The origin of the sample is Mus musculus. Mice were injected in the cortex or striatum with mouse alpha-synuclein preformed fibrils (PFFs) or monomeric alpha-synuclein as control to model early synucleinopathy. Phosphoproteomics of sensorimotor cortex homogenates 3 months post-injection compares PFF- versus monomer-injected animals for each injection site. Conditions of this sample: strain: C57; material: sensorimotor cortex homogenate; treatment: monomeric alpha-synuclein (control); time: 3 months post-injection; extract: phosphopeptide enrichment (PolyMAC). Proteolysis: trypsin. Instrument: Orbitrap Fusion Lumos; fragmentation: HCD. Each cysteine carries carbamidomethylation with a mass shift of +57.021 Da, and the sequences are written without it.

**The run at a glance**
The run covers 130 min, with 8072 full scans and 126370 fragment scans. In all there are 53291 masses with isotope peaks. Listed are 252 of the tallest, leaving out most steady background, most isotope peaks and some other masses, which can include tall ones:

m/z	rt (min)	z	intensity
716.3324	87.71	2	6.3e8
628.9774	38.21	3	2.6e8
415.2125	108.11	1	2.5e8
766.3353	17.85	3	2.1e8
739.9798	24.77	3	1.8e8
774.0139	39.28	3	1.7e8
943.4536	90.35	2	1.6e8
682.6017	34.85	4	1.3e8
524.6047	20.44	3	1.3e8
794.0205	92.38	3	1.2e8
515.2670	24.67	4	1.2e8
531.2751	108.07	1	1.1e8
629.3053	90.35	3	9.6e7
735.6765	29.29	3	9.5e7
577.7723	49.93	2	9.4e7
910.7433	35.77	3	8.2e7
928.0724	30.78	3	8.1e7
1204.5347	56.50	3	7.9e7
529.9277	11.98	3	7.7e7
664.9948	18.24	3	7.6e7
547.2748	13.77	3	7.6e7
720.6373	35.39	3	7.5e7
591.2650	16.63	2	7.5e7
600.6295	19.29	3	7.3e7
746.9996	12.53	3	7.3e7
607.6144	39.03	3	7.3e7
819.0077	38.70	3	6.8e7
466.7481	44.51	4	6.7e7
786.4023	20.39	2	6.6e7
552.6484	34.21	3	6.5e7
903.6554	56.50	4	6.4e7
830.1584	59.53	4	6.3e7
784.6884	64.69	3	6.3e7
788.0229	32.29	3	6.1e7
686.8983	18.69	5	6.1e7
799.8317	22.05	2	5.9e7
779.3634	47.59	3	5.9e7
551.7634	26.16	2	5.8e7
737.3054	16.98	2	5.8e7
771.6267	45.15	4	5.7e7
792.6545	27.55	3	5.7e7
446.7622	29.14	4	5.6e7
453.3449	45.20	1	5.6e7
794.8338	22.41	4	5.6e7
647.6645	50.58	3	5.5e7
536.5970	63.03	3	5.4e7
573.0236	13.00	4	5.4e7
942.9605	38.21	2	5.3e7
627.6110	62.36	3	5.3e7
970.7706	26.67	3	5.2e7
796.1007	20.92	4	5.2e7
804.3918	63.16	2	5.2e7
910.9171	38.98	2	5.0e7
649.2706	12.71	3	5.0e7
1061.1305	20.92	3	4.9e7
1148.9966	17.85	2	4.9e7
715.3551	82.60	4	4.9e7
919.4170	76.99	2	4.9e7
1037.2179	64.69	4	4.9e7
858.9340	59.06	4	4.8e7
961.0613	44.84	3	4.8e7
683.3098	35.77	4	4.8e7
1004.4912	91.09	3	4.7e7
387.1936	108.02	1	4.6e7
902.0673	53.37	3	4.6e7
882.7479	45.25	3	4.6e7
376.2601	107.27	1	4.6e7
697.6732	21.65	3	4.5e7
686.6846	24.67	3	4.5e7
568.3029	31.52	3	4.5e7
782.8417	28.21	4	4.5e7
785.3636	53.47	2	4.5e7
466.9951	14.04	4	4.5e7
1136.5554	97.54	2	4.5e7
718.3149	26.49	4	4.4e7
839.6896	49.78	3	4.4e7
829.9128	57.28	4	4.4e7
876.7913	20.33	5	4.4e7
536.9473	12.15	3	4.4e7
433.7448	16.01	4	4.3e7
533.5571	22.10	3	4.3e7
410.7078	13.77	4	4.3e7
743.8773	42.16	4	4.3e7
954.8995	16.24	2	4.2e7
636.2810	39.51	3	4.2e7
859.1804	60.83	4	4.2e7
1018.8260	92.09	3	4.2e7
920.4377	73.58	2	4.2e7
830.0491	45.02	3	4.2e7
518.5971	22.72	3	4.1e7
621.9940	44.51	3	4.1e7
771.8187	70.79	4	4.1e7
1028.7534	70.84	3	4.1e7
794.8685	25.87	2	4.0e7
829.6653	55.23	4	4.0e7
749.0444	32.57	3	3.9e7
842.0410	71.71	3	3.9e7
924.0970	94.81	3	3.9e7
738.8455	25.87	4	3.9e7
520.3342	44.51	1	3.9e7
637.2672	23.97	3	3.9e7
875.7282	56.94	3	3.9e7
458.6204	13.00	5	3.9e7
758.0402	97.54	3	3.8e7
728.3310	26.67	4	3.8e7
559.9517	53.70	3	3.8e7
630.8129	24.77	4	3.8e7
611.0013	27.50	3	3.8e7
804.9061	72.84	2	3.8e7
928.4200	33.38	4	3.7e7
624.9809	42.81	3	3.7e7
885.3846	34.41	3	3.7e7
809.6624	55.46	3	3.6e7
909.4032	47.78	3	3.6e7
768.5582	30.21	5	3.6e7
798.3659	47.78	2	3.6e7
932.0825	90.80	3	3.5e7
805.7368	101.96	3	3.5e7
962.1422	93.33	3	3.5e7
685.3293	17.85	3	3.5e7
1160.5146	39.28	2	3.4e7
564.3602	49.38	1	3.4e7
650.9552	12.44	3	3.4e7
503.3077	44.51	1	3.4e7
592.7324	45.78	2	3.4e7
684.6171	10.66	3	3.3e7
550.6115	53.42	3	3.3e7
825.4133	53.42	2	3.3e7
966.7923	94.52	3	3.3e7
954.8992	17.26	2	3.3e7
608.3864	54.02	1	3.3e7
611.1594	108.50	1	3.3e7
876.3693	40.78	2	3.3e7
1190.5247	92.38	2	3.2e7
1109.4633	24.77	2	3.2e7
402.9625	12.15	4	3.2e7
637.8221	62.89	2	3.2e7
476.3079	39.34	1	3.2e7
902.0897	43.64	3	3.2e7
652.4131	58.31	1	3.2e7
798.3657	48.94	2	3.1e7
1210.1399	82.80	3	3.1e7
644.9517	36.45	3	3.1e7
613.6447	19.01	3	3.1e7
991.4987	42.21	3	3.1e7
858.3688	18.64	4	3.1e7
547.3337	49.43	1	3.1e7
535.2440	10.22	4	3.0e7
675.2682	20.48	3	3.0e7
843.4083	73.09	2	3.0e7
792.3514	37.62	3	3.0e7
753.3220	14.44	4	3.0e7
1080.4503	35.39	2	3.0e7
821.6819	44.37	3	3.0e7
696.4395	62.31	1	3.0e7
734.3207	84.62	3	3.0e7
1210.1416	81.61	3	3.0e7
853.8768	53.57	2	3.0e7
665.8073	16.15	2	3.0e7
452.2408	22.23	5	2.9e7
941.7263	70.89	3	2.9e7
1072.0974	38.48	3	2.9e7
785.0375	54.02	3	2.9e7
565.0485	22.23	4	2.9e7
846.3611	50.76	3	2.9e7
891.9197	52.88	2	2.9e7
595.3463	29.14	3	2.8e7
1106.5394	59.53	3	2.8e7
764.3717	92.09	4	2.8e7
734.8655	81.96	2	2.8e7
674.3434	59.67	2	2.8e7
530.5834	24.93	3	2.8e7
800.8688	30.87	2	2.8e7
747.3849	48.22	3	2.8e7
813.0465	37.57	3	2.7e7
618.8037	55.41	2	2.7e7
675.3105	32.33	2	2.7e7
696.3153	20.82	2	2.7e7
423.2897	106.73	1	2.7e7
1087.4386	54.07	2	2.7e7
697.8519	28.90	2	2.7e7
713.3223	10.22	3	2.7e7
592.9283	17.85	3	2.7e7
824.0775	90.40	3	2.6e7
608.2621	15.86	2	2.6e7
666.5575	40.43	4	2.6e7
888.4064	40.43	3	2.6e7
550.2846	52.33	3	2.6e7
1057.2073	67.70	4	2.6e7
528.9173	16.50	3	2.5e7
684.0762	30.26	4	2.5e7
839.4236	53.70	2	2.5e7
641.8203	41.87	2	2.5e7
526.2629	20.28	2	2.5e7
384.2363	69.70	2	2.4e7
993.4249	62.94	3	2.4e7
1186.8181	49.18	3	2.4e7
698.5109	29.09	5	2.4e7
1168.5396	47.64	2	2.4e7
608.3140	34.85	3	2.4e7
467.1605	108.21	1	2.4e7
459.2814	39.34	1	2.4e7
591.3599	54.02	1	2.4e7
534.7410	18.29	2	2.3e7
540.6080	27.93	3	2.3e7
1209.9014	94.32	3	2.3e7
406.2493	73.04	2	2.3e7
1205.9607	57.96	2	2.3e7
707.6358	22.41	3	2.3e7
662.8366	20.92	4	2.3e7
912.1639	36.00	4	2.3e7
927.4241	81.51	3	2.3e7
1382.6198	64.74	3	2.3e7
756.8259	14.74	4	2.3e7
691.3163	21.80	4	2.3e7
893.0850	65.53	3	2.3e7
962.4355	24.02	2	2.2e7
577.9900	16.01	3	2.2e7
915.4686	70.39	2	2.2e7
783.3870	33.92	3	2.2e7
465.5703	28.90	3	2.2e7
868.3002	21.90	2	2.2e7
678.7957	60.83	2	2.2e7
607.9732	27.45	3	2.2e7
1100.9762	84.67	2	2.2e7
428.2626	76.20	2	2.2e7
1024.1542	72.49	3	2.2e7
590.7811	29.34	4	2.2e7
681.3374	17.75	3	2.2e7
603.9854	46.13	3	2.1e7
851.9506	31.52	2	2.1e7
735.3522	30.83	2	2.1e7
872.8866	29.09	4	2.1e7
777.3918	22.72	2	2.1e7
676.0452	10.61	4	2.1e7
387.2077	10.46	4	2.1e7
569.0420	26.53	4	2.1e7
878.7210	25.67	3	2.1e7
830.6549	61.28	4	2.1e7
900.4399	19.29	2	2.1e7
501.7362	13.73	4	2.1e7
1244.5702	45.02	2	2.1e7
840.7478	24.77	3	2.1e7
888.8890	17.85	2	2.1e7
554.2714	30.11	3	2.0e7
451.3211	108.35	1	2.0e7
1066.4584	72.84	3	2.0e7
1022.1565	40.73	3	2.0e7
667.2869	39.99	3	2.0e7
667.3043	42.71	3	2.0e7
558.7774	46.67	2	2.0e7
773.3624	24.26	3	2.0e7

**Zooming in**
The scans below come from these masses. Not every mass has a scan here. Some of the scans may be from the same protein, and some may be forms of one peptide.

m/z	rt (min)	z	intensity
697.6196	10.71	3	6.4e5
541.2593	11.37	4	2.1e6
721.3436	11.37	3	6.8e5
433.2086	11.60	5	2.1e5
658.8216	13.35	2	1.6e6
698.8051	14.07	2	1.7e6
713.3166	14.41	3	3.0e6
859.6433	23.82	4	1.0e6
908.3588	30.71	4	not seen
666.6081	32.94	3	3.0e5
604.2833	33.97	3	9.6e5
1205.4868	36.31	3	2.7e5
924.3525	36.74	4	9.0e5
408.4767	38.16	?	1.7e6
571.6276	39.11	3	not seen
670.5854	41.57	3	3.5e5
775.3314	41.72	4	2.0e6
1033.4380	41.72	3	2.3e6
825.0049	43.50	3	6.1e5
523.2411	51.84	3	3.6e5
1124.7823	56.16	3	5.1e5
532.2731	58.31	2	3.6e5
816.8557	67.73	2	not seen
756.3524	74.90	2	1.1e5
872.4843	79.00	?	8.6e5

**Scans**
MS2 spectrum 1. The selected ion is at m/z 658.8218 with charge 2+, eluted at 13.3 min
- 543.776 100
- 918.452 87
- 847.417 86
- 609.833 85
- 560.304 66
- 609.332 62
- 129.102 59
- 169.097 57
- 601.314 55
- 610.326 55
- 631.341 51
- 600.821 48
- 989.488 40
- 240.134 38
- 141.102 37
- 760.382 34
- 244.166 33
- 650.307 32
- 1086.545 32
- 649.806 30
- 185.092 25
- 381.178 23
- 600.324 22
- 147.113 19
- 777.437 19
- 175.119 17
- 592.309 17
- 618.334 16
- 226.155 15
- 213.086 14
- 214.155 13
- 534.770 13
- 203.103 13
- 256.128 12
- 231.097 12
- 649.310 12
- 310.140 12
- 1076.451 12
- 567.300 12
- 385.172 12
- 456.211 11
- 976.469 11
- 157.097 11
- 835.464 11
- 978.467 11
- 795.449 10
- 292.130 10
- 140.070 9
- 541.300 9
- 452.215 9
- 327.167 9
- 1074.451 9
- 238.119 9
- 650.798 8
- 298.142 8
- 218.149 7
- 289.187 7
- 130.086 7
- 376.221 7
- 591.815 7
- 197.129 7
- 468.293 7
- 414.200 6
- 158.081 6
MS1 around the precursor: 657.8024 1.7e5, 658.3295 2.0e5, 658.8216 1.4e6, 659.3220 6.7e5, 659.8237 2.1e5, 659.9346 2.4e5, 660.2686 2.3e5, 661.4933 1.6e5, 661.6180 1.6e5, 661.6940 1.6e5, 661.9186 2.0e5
What each peak is:
  147.113 y1
  218.149 y2
  289.187 y3
  376.221 y4
  560.304 y6
  631.341 y7
  760.382 y8
  847.417 y9
  918.452 y10
  989.488 y11
  1086.545 y12
  543.776 y12++
  231.097 b2
  129.102 y1-H2O
  130.086 y1-NH3
  534.770 y12-H2O++
  213.086 b2-H2O
  310.140 b3-H2O
  381.178 b4-H2O
  452.215 b5-H2O
  203.103 a2
  649.806 prec-H2O++
  650.307 prec-NH3++
  141.102 int PA-CO
  157.097 int PS-CO
  169.097 int PA
  185.092 int PS
  238.119 int APS-H2O
  240.134 int PAA
  256.128 int APS
  298.142 int EAP
  327.167 int PAAS
  385.172 int SEAP
  414.200 int PSSAA
  456.211 int PAASE
Candidate peptides:
  ETPAASEAPSSAAK (0.99)
From: Brain acid soluble protein 1 (Basp1, Q91XV3)

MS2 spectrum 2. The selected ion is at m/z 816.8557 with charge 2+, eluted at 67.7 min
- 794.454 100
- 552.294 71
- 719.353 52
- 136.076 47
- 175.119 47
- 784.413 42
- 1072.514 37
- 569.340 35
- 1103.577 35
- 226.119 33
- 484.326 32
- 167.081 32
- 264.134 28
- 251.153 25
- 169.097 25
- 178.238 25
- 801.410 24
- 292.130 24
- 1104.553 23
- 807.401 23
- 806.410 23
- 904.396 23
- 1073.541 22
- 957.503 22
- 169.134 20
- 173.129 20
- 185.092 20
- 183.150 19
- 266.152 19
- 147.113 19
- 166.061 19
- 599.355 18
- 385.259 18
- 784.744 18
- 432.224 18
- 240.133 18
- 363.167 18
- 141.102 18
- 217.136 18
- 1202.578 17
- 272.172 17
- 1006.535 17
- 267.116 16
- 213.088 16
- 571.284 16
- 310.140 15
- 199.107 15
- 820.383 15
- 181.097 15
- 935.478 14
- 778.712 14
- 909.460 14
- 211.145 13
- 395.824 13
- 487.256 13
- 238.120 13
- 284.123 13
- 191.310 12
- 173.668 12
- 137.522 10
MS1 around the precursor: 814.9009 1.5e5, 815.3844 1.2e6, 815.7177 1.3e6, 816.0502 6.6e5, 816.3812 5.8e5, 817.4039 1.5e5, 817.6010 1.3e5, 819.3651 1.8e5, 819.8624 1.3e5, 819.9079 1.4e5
What each peak is:
  175.119 y1
  385.259 y3
  484.326 y4
  599.355 y5
  801.410 y7
  957.503 y9
  1072.514 y10
  267.116 a2
  136.076 Y immonium
Candidate peptides:
  MYS(ph)VDGVSDDVPIR (0.70)
  MY(ph)SVDGVSDDVPIR (0.30)
Positional isomers that this scan does not fully resolve.
From: NMDA receptor synaptonuclear signaling and neuronal migration factor (Nsmf, Q99NF2)

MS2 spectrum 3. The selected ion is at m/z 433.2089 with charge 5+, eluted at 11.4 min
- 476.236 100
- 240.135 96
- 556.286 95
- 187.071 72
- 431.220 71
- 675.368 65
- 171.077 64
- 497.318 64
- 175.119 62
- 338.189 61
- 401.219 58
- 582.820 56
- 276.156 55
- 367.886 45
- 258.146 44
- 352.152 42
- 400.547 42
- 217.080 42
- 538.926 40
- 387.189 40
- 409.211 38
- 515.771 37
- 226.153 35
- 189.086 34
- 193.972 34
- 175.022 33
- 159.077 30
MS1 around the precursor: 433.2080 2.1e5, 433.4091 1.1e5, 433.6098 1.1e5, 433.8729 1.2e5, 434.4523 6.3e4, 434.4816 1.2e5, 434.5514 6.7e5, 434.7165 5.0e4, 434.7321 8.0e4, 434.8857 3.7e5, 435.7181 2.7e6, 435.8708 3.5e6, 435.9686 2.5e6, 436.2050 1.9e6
What each peak is:
  276.156 y2
  476.236 y4
  675.368 y6
  338.189 y6++
  431.220 y8++
  217.080 b2
  258.146 y2-H2O
  387.189 y3-H2O
  189.086 a2
Candidate peptides:
  ESTEEKPKDAADGEAKAEEK (0.90)
From: Brain acid soluble protein 1 (Basp1, Q91XV3)

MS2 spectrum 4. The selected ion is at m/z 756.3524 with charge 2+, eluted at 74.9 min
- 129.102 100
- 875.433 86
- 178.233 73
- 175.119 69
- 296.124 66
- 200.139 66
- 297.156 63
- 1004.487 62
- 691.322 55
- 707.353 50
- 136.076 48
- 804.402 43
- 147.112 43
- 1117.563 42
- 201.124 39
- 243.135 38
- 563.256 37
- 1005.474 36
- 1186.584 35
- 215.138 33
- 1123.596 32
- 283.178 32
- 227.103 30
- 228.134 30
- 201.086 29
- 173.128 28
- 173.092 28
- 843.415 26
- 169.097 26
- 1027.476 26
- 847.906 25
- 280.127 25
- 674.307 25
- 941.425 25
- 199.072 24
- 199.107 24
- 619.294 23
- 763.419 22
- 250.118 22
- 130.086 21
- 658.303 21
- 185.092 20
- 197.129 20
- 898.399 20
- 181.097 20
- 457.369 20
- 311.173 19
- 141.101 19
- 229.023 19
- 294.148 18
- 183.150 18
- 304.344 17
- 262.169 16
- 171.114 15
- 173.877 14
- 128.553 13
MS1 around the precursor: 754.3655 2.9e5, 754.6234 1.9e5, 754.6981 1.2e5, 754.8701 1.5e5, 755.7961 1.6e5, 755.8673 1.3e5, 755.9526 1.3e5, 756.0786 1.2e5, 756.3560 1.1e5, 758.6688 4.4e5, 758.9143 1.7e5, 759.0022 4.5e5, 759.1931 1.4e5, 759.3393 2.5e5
What each peak is:
  175.119 y1
  563.256 y4
  691.322 y5
  804.402 y6
  875.433 y7
  1004.487 y8
  1117.563 y9
  228.134 b2
  1186.584 y10-H3PO4
  297.156 b3-H3PO4
  200.139 a2
  707.353 prec-H3PO4++
Candidate peptides:
  NLS(ph)LEAIQLCDR (0.99)
From: Phytanoyl-CoA hydroxylase-interacting protein-like (Phyhipl, Q8BGT8)

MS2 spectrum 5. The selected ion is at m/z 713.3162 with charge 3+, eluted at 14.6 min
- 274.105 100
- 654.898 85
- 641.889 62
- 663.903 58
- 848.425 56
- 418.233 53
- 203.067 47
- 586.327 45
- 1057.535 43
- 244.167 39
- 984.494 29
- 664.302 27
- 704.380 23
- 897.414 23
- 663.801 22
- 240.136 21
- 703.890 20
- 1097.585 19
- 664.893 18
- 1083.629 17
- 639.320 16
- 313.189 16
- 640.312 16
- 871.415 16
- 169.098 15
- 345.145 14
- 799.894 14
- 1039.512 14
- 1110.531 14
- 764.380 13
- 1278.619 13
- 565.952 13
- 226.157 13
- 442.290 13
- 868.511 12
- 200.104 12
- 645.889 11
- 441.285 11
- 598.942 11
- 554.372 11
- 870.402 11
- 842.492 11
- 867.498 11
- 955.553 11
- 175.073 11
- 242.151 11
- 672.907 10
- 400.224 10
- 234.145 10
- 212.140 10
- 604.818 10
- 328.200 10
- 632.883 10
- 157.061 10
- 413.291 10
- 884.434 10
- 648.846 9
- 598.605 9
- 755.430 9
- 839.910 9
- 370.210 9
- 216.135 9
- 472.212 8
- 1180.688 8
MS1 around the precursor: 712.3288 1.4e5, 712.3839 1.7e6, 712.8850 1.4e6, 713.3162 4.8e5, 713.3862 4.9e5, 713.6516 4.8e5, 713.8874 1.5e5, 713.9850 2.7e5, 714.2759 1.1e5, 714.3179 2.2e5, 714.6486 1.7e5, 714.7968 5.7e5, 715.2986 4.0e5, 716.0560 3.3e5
What each peak is:
  234.145 y2
  418.233 y4
  586.327 y6
  1057.535 y11
  897.414 y18++
  203.067 b2
  274.105 b3
  345.145 b4
  216.135 y2-H2O
  400.224 y4-H2O
  1039.512 y11-H2O
  764.380 y16-H3PO4++
  799.894 y17-H3PO4++
  848.425 y18-H3PO4++
  175.073 a2
  240.136 int AAP
  313.189 int SKP
  472.212 int PSSAE
Candidate peptides:
  SDAAPAAS(ph)DSKPSSAEPAPSSK (0.40)
  SDAAPAASDS(ph)KPSSAEPAPSSK (0.35)
  SDAAPAASDSKPSS(ph)AEPAPSSK (0.05)
  something else (0.20)
Positional isomers that this scan does not fully resolve.
From: Brain acid soluble protein 1 (Basp1, Q91XV3)

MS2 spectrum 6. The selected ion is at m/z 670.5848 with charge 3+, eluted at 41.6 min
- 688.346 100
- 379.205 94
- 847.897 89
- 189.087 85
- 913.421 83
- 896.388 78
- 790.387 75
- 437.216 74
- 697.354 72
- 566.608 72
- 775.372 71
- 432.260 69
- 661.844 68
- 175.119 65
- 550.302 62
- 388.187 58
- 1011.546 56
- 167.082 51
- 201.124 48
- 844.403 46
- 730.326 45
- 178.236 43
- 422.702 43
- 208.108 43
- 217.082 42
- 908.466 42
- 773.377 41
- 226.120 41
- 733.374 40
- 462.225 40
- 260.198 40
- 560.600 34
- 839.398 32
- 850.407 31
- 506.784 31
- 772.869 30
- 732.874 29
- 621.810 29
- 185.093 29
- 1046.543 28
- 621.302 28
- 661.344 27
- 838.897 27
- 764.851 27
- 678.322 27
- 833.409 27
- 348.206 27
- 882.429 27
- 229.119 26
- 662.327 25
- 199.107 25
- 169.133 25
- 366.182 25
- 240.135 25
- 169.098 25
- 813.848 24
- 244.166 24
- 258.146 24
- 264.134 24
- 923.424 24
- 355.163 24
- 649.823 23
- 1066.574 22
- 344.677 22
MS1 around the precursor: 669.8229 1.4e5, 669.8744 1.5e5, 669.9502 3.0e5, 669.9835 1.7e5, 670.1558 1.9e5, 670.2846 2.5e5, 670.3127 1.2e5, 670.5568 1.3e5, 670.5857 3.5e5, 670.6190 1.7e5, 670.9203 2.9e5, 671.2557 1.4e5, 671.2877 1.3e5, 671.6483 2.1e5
What each peak is:
  260.198 y2
  678.322 y5
  775.372 y6
  388.187 y6++
  229.119 b2
  366.182 b3
  437.216 b4
  550.302 b5
  844.403 y7-H3PO4
  422.702 y7-H3PO4++
  201.124 a2
Candidate peptides:
  LDHALS(ph)S(ph)PSS(ph)PCEEIK (0.50)
  LDHALSS(ph)PS(ph)S(ph)PCEEIK (0.15)
  LDHALS(ph)S(ph)PS(ph)SPCEEIK (0.05)
  something else (0.30)
Positional isomers that this scan does not fully resolve.
From: Phytanoyl-CoA hydroxylase-interacting protein-like (Phyhipl, Q8BGT8), if the peptide is right

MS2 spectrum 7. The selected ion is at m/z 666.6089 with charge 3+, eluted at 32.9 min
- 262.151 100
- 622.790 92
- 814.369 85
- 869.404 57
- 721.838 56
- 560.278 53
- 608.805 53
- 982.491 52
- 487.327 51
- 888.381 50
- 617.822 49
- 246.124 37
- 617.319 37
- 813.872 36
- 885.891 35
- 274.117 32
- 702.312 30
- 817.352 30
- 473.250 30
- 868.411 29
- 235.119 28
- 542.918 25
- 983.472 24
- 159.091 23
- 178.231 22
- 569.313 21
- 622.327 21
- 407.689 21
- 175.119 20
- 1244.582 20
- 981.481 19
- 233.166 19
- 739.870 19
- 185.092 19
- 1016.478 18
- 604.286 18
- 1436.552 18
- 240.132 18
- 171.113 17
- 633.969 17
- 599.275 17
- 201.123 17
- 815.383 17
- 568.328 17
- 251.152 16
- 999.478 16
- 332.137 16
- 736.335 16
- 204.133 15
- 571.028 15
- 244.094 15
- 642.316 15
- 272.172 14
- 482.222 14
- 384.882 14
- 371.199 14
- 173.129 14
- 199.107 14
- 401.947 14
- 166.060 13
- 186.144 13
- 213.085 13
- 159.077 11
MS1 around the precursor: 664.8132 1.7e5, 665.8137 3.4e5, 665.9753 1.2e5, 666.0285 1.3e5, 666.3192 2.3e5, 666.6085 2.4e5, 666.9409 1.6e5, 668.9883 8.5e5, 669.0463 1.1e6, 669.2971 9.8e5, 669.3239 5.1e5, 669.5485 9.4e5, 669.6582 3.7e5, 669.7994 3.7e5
What each peak is:
  175.119 y1
  262.151 y2
  702.312 y6
  817.352 y7
  888.381 y8
  1016.478 y9
  1244.582 y11
  622.790 y11++
  721.838 y13++
  274.117 b2
  813.872 y15-H3PO4++
  246.124 a2
  159.091 W immonium
Candidate peptides:
  SWS(ph)DPTPMKADTSHDSR (0.95)
From: NMDA receptor synaptonuclear signaling and neuronal migration factor (Nsmf, Q99NF2)

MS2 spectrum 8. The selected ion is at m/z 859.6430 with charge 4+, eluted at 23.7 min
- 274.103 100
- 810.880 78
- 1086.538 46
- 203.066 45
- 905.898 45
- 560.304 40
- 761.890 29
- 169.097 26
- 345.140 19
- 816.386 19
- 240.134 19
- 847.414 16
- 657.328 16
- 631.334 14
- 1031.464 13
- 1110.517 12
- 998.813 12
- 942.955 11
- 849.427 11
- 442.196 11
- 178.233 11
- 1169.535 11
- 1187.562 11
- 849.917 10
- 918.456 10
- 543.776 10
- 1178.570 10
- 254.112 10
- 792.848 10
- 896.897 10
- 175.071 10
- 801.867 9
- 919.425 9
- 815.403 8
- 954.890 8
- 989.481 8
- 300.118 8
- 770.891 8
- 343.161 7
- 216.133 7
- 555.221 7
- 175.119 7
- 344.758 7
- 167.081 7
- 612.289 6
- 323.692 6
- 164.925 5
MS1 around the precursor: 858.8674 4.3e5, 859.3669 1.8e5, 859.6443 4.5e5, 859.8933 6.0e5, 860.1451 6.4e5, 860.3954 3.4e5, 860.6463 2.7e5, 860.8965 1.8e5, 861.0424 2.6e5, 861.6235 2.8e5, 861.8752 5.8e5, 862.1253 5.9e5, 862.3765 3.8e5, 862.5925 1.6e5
What each peak is:
  560.304 y6
  631.334 y7
  847.414 y9
  918.456 y10
  989.481 y11
  1086.538 y12
  543.776 y12++
  1169.535 y24++
  203.066 b2
  274.103 b3
  345.140 b4
  442.196 b5
  849.427 y18-H3PO4++
  175.071 a2
  169.097 int AP
  216.133 int SK
  240.134 int AAP
  343.161 int PSSA
Candidate peptides:
  SDAAPAASDSKPSSAEPAPS(ph)SKETPAASEAPSSAAK (0.20)
  SDAAPAASDSKPSSAEPAPSSKET(ph)PAASEAPSSAAK (0.20)
  SDAAPAASDSKPSSAEPAPSS(ph)KETPAASEAPSSAAK (0.15)
  SDAAPAASDSKPSS(ph)AEPAPSSKETPAASEAPSSAAK (0.05)
  something else (0.40)
Positional isomers that this scan does not fully resolve.
From: Brain acid soluble protein 1 (Basp1, Q91XV3), if the peptide is right

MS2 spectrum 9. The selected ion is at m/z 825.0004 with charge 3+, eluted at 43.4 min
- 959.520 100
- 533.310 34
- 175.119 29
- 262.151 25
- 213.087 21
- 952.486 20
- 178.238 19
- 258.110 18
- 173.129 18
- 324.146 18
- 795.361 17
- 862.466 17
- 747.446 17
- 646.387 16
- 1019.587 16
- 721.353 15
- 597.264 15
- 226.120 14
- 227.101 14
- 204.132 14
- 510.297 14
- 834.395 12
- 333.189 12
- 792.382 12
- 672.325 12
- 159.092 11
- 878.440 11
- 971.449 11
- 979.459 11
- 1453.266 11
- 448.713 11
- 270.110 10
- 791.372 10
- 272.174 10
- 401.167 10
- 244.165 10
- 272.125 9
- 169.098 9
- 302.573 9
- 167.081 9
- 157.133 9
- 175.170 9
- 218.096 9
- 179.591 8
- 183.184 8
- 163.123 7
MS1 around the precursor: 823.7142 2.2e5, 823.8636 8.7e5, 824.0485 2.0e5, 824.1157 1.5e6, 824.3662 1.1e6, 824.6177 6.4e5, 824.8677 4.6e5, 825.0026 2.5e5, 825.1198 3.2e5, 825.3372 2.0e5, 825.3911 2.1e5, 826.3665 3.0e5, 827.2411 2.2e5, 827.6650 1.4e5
What each peak is:
  175.119 y1
  262.151 y2
  333.189 y3
  533.310 y5
  646.387 y6
  862.466 y8
  959.520 y9
  272.125 b3
  401.167 b4
Candidate peptides:
  DGVEDGDSQGDGS(ph)SQPDTISIASR (0.35)
  DGVEDGDSQGDGSS(ph)QPDTISIASR (0.30)
  DGVEDGDS(ph)QGDGSSQPDTISIASR (0.25)
Positional isomers that this scan does not fully resolve.
From: Kalirin (Kalrn, A2CG49)

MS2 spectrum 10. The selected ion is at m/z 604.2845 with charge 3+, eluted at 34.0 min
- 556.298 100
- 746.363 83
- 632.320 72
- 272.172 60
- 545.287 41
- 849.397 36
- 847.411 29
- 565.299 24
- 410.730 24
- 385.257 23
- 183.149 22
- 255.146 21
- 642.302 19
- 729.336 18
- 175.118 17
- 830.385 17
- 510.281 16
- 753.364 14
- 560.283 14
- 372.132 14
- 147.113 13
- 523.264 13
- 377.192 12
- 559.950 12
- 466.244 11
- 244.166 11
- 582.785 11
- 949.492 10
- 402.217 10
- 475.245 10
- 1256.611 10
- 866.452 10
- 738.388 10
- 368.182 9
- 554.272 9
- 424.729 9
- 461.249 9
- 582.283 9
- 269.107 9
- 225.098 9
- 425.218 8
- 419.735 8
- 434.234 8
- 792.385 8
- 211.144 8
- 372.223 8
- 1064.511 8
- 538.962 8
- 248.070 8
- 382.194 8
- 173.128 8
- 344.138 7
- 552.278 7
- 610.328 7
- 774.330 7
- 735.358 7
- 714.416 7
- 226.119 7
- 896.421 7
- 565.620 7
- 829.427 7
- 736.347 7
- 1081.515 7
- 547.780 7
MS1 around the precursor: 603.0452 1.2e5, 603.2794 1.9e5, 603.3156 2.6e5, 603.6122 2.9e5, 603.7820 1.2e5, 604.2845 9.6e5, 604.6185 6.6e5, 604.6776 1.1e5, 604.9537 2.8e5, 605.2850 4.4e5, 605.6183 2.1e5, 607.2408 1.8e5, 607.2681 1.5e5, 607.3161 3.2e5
What each peak is:
  175.118 y1
  272.172 y2
  385.257 y3
  545.287 y4
  632.320 y5
  746.363 y6
  847.411 y7
  510.281 b4
  255.146 y2-NH3
  729.336 y6-NH3
  830.385 y7-NH3
  736.347 y13-H3PO4++
  377.192 b7-H3PO4++
  866.452 b8-H3PO4
  183.149 int IP-CO
  211.144 int IP
  248.070 int SC
  269.107 int MH
  382.194 int LMH
Candidate peptides:
  KLMHS(ph)SSLTNSCIPR (0.40)
  KLMHSS(ph)SLTNSCIPR (0.30)
  KLMHSSS(ph)LTNSCIPR (0.25)
Positional isomers that this scan does not fully resolve.
From: Phosphodiesterase (Pde4d, E9PVU7)

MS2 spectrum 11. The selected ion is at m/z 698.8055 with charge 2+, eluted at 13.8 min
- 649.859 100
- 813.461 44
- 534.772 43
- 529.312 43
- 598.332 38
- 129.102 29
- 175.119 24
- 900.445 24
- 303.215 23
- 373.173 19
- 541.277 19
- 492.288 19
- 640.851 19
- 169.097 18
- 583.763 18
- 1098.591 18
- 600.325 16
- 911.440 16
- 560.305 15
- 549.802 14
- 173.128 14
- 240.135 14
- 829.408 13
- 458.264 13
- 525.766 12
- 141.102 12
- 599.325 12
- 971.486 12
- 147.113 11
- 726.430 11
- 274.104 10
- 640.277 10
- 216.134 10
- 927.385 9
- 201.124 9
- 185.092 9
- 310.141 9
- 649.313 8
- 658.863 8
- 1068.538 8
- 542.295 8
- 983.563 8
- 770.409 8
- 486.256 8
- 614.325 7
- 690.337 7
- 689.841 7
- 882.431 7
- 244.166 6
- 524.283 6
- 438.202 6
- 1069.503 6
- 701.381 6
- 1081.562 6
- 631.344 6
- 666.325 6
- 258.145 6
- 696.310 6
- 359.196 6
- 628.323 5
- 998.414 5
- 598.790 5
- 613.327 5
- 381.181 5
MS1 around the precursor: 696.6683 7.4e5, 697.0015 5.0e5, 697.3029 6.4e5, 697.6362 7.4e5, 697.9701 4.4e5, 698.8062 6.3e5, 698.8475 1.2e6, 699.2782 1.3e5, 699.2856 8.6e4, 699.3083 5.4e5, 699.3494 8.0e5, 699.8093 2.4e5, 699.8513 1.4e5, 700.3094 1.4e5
Compared with scan 1, this peptide measures about 79.97 Da heavier. Recurring here: scan 1's y1, y6 and y7. Shifted by that mass, divided by the ion's charge: scan 1's y9 to 927.385, y10 to 998.414, y12++ to 583.763.
What each peak is:
  147.113 y1
  560.305 y6
  631.344 y7
  927.385 y9
  998.414 y10
  583.763 y12++
  129.102 y1-H2O
  201.124 y2-NH3
  359.196 y4-NH3
  542.295 y6-H2O
  613.327 y7-H2O
  614.325 y7-NH3
  829.408 y9-H3PO4
  900.445 y10-H3PO4
  971.486 y11-H3PO4
  1068.538 y12-H3PO4
  534.772 y12-H3PO4++
  310.141 b3-H2O
  381.181 b4-H2O
  240.135 int PAA
Candidate peptides:
  ETPAAS(ph)EAPSSAAK (0.98)
From: Brain acid soluble protein 1 (Basp1, Q91XV3)

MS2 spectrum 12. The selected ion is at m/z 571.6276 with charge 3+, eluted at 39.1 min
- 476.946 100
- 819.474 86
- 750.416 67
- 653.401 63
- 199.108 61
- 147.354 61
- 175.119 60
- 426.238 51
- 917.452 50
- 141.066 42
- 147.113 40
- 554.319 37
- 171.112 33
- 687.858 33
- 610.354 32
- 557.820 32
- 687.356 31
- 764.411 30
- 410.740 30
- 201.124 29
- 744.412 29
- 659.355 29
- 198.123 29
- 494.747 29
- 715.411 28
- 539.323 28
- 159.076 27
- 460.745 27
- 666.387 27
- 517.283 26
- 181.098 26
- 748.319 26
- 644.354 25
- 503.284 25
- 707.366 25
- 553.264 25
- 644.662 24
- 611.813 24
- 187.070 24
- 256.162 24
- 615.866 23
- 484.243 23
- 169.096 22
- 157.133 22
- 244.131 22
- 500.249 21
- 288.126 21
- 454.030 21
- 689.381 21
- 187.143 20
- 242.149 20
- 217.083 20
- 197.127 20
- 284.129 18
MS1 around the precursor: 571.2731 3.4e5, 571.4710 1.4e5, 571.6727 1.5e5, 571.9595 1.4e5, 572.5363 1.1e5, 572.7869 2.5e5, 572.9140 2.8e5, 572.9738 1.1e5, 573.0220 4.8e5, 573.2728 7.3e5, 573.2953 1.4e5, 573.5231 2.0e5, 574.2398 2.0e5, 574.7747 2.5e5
What each peak is: no ion series assigned
Candidate peptides: no reliable match

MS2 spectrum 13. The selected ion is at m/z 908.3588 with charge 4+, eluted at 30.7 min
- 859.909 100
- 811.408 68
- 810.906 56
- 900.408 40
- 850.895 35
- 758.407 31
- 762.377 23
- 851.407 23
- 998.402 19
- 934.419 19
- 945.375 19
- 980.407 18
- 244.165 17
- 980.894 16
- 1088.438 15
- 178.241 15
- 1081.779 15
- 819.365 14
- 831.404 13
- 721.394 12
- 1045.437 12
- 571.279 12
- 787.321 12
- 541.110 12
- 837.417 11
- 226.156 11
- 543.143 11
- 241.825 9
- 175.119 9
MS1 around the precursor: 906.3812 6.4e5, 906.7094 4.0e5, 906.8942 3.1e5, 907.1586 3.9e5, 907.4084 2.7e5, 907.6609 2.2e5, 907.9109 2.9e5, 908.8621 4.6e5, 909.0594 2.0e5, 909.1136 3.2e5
What each peak is:
  175.119 y1
  762.377 y6
  934.419 y8
  787.321 y13++
  980.407 y17++
  1088.438 y19++
  1045.437 y9-H2O
Candidate peptides:
  TPT(ph)PLM(ox)ANDSTETSEAGEEEEDHEGDSENKER (0.25)
  T(ph)PTPLM(ox)ANDSTETSEAGEEEEDHEGDSENKER (0.25)
  TPTPLM(ox)ANDS(ph)TETSEAGEEEEDHEGDSENKER (0.05)
  something else (0.45)
Positional isomers that this scan does not fully resolve.
From: Synaptic vesicle membrane protein VAT-1 homolog-like (Vat1l, Q80TB8), if the peptide is right

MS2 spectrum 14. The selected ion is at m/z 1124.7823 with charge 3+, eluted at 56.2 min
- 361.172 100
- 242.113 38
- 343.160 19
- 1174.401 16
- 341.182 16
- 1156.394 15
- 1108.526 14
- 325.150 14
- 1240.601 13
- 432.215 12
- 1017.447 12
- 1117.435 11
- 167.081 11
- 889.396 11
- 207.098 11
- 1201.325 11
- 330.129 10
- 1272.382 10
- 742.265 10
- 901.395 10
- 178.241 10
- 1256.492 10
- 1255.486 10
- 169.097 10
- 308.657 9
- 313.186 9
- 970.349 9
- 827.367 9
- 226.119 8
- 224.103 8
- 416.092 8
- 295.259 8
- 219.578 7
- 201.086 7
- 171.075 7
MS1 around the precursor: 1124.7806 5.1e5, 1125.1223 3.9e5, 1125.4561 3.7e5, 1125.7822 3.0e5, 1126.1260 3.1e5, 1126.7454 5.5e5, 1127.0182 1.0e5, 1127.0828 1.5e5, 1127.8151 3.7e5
What each peak is:
  207.098 y2
  361.172 y4
  432.215 y5
  1272.382 b11
  343.160 y4-H2O
  1174.401 b11-H3PO4
  224.103 int PSG-H2O
  226.119 int APG
  242.113 int PSG
  341.182 int PSGV
Candidate peptides:
  ATEEEDS(ph)DEDAVLAPSGVTGAGTGDEGDGQAPGST (0.40)
  AT(ph)EEEDSDEDAVLAPSGVTGAGTGDEGDGQAPGST (0.15)
  something else (0.45)
Positional isomers that this scan does not fully resolve.
From: Ran-binding protein 3 (Ranbp3, Q9CT10), if the peptide is right

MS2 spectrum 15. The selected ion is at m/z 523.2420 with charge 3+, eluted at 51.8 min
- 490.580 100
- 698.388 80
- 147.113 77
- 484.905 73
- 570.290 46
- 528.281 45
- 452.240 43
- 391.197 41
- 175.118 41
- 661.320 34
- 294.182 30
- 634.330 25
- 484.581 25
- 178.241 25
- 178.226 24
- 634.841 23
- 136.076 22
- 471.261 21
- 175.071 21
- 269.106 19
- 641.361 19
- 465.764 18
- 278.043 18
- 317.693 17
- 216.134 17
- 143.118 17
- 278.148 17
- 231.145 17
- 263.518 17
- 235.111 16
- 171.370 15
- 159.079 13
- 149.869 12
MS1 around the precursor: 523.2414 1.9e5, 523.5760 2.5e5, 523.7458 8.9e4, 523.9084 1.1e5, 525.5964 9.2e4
What each peak is:
  147.113 y1
  294.182 y2
  528.281 y4
  641.361 y5
  698.388 y6
  471.261 y8++
  570.290 y10-H3PO4++
  634.330 y11-H3PO4++
  175.071 a2
  490.580 prec-H3PO4+++
  216.134 int SK
Candidate peptides:
  DSKS(ph)EDKGLSFFK (0.95)
From: ubiquitinyl hydrolase 1 (Usp31, E9Q6Y8)

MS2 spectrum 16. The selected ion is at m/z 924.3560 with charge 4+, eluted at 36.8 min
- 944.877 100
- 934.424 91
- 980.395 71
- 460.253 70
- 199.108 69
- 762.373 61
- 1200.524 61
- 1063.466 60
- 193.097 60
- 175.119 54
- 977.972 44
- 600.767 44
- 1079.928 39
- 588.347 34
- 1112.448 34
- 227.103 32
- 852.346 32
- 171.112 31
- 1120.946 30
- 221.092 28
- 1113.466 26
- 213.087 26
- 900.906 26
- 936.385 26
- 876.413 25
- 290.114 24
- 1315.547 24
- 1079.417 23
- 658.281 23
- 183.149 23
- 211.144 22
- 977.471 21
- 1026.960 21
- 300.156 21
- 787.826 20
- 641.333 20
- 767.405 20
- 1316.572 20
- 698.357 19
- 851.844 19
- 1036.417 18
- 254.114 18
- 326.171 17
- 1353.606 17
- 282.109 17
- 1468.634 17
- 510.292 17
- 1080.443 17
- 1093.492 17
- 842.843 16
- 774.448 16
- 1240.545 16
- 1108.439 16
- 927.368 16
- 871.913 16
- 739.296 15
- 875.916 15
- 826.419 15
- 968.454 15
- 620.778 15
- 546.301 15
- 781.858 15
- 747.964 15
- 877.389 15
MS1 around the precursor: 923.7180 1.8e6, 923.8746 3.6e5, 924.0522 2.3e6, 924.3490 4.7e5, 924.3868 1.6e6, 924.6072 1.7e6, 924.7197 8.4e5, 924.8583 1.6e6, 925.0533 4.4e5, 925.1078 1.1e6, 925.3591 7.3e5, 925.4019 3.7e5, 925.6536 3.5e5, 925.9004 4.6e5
What each peak is:
  175.119 y1
  546.301 y4
  762.373 y6
  934.424 y8
  1063.466 y9
  1200.524 y10
  600.767 y10++
  1315.547 y11
  658.281 y11++
  851.844 y14++
  944.877 y16++
  980.395 y17++
  199.108 b2
  300.156 b3
  510.292 b5
  641.333 b6
  826.419 b8
  1108.439 b10
  842.843 y14-H2O++
  1079.417 y19-H3PO4++
  1240.545 b12-H3PO4
  171.112 a2
  1080.443 a10
  183.149 int PL-CO
  211.144 int PL
  852.346 y14++ M+1
  1079.928 y19-H3PO4++ M+1
Candidate peptides:
  TPTPLMANDS(ph)TETS(ph)EAGEEEEDHEGDSENKER (0.40)
  TPTPLMANDST(ph)ETS(ph)EAGEEEEDHEGDSENKER (0.20)
  TPTPLMANDS(ph)TET(ph)SEAGEEEEDHEGDSENKER (0.10)
  TPTPLMANDSTET(ph)S(ph)EAGEEEEDHEGDSENKER (0.10)
  something else (0.20)
Positional isomers that this scan does not fully resolve.
From: Synaptic vesicle membrane protein VAT-1 homolog-like (Vat1l, Q80TB8)

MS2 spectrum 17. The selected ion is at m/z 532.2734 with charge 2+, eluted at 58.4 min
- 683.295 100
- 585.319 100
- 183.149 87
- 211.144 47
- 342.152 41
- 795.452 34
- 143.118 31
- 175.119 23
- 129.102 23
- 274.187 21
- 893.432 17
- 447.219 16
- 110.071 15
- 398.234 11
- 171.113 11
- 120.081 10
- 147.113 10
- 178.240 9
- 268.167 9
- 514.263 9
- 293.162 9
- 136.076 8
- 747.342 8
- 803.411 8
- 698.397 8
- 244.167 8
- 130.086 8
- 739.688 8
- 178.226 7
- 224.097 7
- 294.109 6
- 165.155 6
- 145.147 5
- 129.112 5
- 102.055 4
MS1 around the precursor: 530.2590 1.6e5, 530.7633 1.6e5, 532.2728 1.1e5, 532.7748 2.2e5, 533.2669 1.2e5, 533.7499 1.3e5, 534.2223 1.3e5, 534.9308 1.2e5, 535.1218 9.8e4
What each peak is:
  175.119 y1
  274.187 y2
  683.295 y5
  342.152 y5++
  893.432 y7
  447.219 y7++
  171.113 b2
  268.167 b3
  585.319 y5-H3PO4
  293.162 y5-H3PO4++
  698.397 y6-H3PO4
  795.452 y7-H3PO4
  398.234 y7-H3PO4++
  143.118 a2
  183.149 int PL-CO
  211.144 int PL
  129.112 R immonium
Candidate peptides:
  AVPLPMT(ph)VR (0.90)
From: Phytanoyl-CoA hydroxylase-interacting protein-like (Phyhipl, Q8BGT8) (or a close relative)

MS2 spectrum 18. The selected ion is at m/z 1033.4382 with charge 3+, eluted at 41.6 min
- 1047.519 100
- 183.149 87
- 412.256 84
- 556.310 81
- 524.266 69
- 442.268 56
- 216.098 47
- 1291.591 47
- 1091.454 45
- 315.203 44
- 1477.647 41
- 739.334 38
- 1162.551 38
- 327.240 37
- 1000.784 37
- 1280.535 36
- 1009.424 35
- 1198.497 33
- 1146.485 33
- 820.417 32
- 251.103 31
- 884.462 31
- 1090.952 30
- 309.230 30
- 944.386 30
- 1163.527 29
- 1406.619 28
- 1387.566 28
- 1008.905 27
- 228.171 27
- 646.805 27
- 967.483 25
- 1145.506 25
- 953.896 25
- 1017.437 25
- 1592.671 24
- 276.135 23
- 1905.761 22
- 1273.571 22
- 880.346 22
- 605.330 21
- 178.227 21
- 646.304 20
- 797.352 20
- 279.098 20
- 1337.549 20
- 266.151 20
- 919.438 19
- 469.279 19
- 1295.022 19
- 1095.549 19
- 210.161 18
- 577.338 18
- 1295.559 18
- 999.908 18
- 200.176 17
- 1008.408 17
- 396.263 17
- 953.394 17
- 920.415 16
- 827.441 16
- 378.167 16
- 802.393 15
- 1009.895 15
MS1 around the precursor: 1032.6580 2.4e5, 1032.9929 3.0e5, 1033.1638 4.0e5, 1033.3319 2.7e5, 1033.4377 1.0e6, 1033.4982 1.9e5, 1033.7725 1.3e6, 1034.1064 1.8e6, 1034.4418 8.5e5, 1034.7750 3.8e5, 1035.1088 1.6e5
What each peak is:
  315.203 y3
  412.256 y4
  469.279 y5
  556.310 y6
  827.441 y8
  884.462 y9
  1047.519 y10
  524.266 y10++
  1162.551 y11
  1291.591 y12
  646.304 y12++
  1406.619 y13
  1477.647 y14
  739.334 y14++
  1592.671 y15
  228.171 b2
  327.240 b3
  442.268 b4
  605.330 b5
  820.417 b7
  967.483 b8
  1095.549 b9
  1273.571 y12-H2O
  1905.761 y18-H3PO4
  953.394 y18-H3PO4++
  1090.952 y20-H3PO4++
  1198.497 y22-H3PO4++
  1337.549 y24-H3PO4++
  210.161 b2-H2O
  309.230 b3-H2O
  200.176 a2
  577.338 a5
  1000.784 prec-H3PO4+++
  216.098 int SQ
  251.103 int YS
  266.151 int PPA
  276.135 int QF
  279.098 int DY
  378.167 int VDY
  646.805 y12++ M+1
  953.896 y18-H3PO4++ M+1
  1091.454 y20-H3PO4++ M+1
Candidate peptides:
  KVVDYSQFQES(ph)DDADEDYGRDSGPPAK (0.99)
From: Nuclear ubiquitous casein and cyclin-dependent kinase substrate 1 (Nucks1, Q80XU3)

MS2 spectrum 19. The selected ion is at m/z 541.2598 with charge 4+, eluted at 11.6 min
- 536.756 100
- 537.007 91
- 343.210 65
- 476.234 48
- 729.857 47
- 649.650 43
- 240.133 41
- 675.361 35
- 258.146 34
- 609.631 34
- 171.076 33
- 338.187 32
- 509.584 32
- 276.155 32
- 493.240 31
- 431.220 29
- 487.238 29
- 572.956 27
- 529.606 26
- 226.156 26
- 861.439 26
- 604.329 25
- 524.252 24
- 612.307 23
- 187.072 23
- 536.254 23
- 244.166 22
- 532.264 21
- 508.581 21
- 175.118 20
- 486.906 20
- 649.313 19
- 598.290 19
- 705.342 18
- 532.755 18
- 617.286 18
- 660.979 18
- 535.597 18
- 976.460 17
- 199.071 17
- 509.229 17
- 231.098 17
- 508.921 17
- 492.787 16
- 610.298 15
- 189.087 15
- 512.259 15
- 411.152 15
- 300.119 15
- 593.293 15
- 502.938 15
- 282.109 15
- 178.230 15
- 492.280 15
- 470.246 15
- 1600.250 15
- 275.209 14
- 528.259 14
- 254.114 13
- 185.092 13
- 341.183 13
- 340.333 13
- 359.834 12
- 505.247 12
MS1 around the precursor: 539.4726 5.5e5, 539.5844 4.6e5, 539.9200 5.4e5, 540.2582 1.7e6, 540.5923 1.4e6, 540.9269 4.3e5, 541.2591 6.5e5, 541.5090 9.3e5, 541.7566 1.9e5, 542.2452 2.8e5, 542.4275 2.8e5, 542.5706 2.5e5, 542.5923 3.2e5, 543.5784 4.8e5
The same neutral mass as scan 3, at another charge and at about the same time. Shared peaks include scan 3's y2, y4, y6, y6++ and y8++.
What each peak is:
  276.155 y2
  476.234 y4
  604.329 y5
  675.361 y6
  338.187 y6++
  861.439 y8
  431.220 y8++
  976.460 y9
  524.252 y10++
  617.286 y12++
  729.857 y14++
  486.906 y14+++
  529.606 y15+++
  649.313 y18+++
  487.238 y18++++
  258.146 y2-H2O
  199.071 b2-H2O
  300.119 b3-H2O
  189.087 a2
  536.756 prec-H2O++++
  537.007 prec-NH3++++
  187.072 int DA
  226.156 int KP
  231.098 int TE
  341.183 int PKD
  649.650 y18+++ M+1
Candidate peptides:
  ESTEEKPKDAADGEAKAEEK (0.99)
From: Brain acid soluble protein 1 (Basp1, Q91XV3)

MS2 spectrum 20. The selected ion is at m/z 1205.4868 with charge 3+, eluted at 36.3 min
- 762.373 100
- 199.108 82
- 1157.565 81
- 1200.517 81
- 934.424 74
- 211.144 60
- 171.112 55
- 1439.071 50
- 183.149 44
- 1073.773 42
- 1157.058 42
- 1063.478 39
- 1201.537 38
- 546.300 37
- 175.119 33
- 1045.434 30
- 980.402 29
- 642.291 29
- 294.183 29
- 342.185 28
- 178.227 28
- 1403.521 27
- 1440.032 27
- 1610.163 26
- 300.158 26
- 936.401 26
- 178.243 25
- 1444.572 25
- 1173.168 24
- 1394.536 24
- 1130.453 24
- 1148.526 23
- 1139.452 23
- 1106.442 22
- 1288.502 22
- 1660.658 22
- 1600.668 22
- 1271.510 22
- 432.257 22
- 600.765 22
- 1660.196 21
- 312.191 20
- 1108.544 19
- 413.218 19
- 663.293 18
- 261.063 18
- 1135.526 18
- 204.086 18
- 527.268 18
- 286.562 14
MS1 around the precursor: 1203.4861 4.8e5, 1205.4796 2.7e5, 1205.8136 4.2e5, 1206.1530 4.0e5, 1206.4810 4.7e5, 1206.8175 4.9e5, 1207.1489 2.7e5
What each peak is:
  175.119 y1
  432.257 y3
  546.300 y4
  762.373 y6
  934.424 y8
  1063.478 y9
  1200.517 y10
  600.765 y10++
  1444.572 y12
  980.402 y17++
  1139.452 y30+++
  199.108 b2
  300.158 b3
  1130.453 y20-NH3++
  1288.502 y23-H3PO4++
  171.112 a2
  183.149 int PL-CO
  211.144 int PL
  294.183 int TPL-H2O
  312.191 int TPL
  342.185 int PLM
  527.268 int PLMAN
  642.291 int PLMAND
Candidate peptides:
  TPTPLMANDS(ph)TETSEAGEEEEDHEGDSENKER (0.25)
  TPTPLMANDSTETS(ph)EAGEEEEDHEGDSENKER (0.25)
  TPTPLMANDST(ph)ETSEAGEEEEDHEGDSENKER (0.20)
  TPTPLMANDSTET(ph)SEAGEEEEDHEGDSENKER (0.15)
Positional isomers that this scan does not fully resolve.
From: Synaptic vesicle membrane protein VAT-1 homolog-like (Vat1l, Q80TB8)

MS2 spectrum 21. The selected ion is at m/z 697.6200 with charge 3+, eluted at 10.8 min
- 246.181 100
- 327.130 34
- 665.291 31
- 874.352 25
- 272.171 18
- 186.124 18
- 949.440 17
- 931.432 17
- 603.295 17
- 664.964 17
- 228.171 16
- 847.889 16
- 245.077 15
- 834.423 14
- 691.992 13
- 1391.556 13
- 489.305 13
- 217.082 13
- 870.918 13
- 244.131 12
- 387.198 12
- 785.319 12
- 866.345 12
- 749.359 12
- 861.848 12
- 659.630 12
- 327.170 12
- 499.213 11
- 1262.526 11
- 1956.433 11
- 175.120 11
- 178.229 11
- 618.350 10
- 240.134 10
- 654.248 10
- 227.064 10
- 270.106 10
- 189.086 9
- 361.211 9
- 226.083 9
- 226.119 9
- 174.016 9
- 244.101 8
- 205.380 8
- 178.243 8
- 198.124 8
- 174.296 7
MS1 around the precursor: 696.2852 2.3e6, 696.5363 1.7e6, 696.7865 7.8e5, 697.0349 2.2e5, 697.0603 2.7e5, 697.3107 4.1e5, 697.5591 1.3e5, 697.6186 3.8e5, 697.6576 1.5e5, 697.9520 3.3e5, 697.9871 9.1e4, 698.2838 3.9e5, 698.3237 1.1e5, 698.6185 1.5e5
What each peak is:
  246.181 y2
  361.211 y3
  489.305 y4
  618.350 y5
  834.423 y7
  949.440 y8
  387.198 b4
  228.171 y2-H2O
  931.432 y8-H2O
  1262.526 y11-H3PO4
  1391.556 y12-H3PO4
  874.352 b16-H3PO4++
  664.964 prec-H3PO4+++
Candidate peptides:
  SGKNSQEDS(ph)EDSEEKDVK (0.65)
  SGKNS(ph)QEDSEDSEEKDVK (0.25)
  S(ph)GKNSQEDSEDSEEKDVK (0.05)
Positional isomers that this scan does not fully resolve.
From: Nuclear ubiquitous casein and cyclin-dependent kinase substrate 1 (Nucks1, Q80XU3)

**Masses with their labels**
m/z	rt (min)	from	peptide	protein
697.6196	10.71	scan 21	SGKNSQEDS(ph)EDSEEKDVK (site uncertain)	Nucks1
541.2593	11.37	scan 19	ESTEEKPKDAADGEAKAEEK	Basp1
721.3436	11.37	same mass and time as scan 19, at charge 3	ESTEEKPKDAADGEAKAEEK	Basp1
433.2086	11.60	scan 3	ESTEEKPKDAADGEAKAEEK	Basp1
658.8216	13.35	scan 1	ETPAASEAPSSAAK	Basp1
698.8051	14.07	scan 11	ETPAAS(ph)EAPSSAAK	Basp1
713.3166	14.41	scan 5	SDAAPAAS(ph)DSKPSSAEPAPSSK (site uncertain)	Basp1
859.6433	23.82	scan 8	SDAAPAASDSKPSSAEPAPS(ph)SKETPAASEAPSSAAK (only a guess)	Basp1, if the peptide is right
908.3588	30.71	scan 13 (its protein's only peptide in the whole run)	TPT(ph)PLM(ox)ANDSTETSEAGEEEEDHEGDSENKER (only a guess)	Vat1l, if the peptide is right (rests on one peptide)
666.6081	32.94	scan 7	SWS(ph)DPTPMKADTSHDSR	Nsmf
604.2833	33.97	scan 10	KLMHS(ph)SSLTNSCIPR (site uncertain)	Pde4d
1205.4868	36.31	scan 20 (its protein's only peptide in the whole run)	TPTPLMANDS(ph)TETSEAGEEEEDHEGDSENKER (site uncertain)	Vat1l (rests on one peptide)
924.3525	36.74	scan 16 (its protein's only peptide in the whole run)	TPTPLMANDS(ph)TETS(ph)EAGEEEEDHEGDSENKER (site uncertain)	Vat1l (rests on one peptide)
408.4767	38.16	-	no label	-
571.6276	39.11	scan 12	no label	-
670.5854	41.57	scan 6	LDHALS(ph)S(ph)PSS(ph)PCEEIK (uncertain)	Phyhipl, if the peptide is right
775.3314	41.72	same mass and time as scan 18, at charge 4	KVVDYSQFQES(ph)DDADEDYGRDSGPPAK	Nucks1
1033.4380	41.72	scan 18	KVVDYSQFQES(ph)DDADEDYGRDSGPPAK	Nucks1
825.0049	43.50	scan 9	DGVEDGDSQGDGS(ph)SQPDTISIASR (site uncertain)	Kalrn
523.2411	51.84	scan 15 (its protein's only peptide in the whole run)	DSKS(ph)EDKGLSFFK	Usp31 (rests on one peptide)
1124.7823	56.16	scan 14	ATEEEDS(ph)DEDAVLAPSGVTGAGTGDEGDGQAPGST (only a guess)	Ranbp3, if the peptide is right
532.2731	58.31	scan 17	AVPLPMT(ph)VR	Phyhipl (or a close relative)
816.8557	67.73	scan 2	MYS(ph)VDGVSDDVPIR (site uncertain)	Nsmf
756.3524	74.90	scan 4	NLS(ph)LEAIQLCDR	Phyhipl
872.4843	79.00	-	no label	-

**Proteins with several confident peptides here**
- Scans 1, 3, 5, 11 and 19: 3 peptides of Brain acid soluble protein 1 (Basp1, Q91XV3). These scans cover residues 53-72 and 160-195 of its 226 residues. Scan 8 may belong here too.
- Scans 2 and 7: 2 peptides of NMDA receptor synaptonuclear signaling and neuronal migration factor (Nsmf, Q99NF2). These scans cover residues 204-217 and 292-308 of its 532 residues.
- Scans 4 and 17: 2 peptides of Phytanoyl-CoA hydroxylase-interacting protein-like (Phyhipl, Q8BGT8). These scans cover residues 22-33 and 110-118 of its 375 residues. 1 of the peptides could also come from a close relative. Scan 6 may belong here too.
- Scans 18 and 21: 2 peptides of Nuclear ubiquitous casein and cyclin-dependent kinase substrate 1 (Nucks1, Q80XU3). These scans cover residues 9-35 and 50-67 of its 234 residues.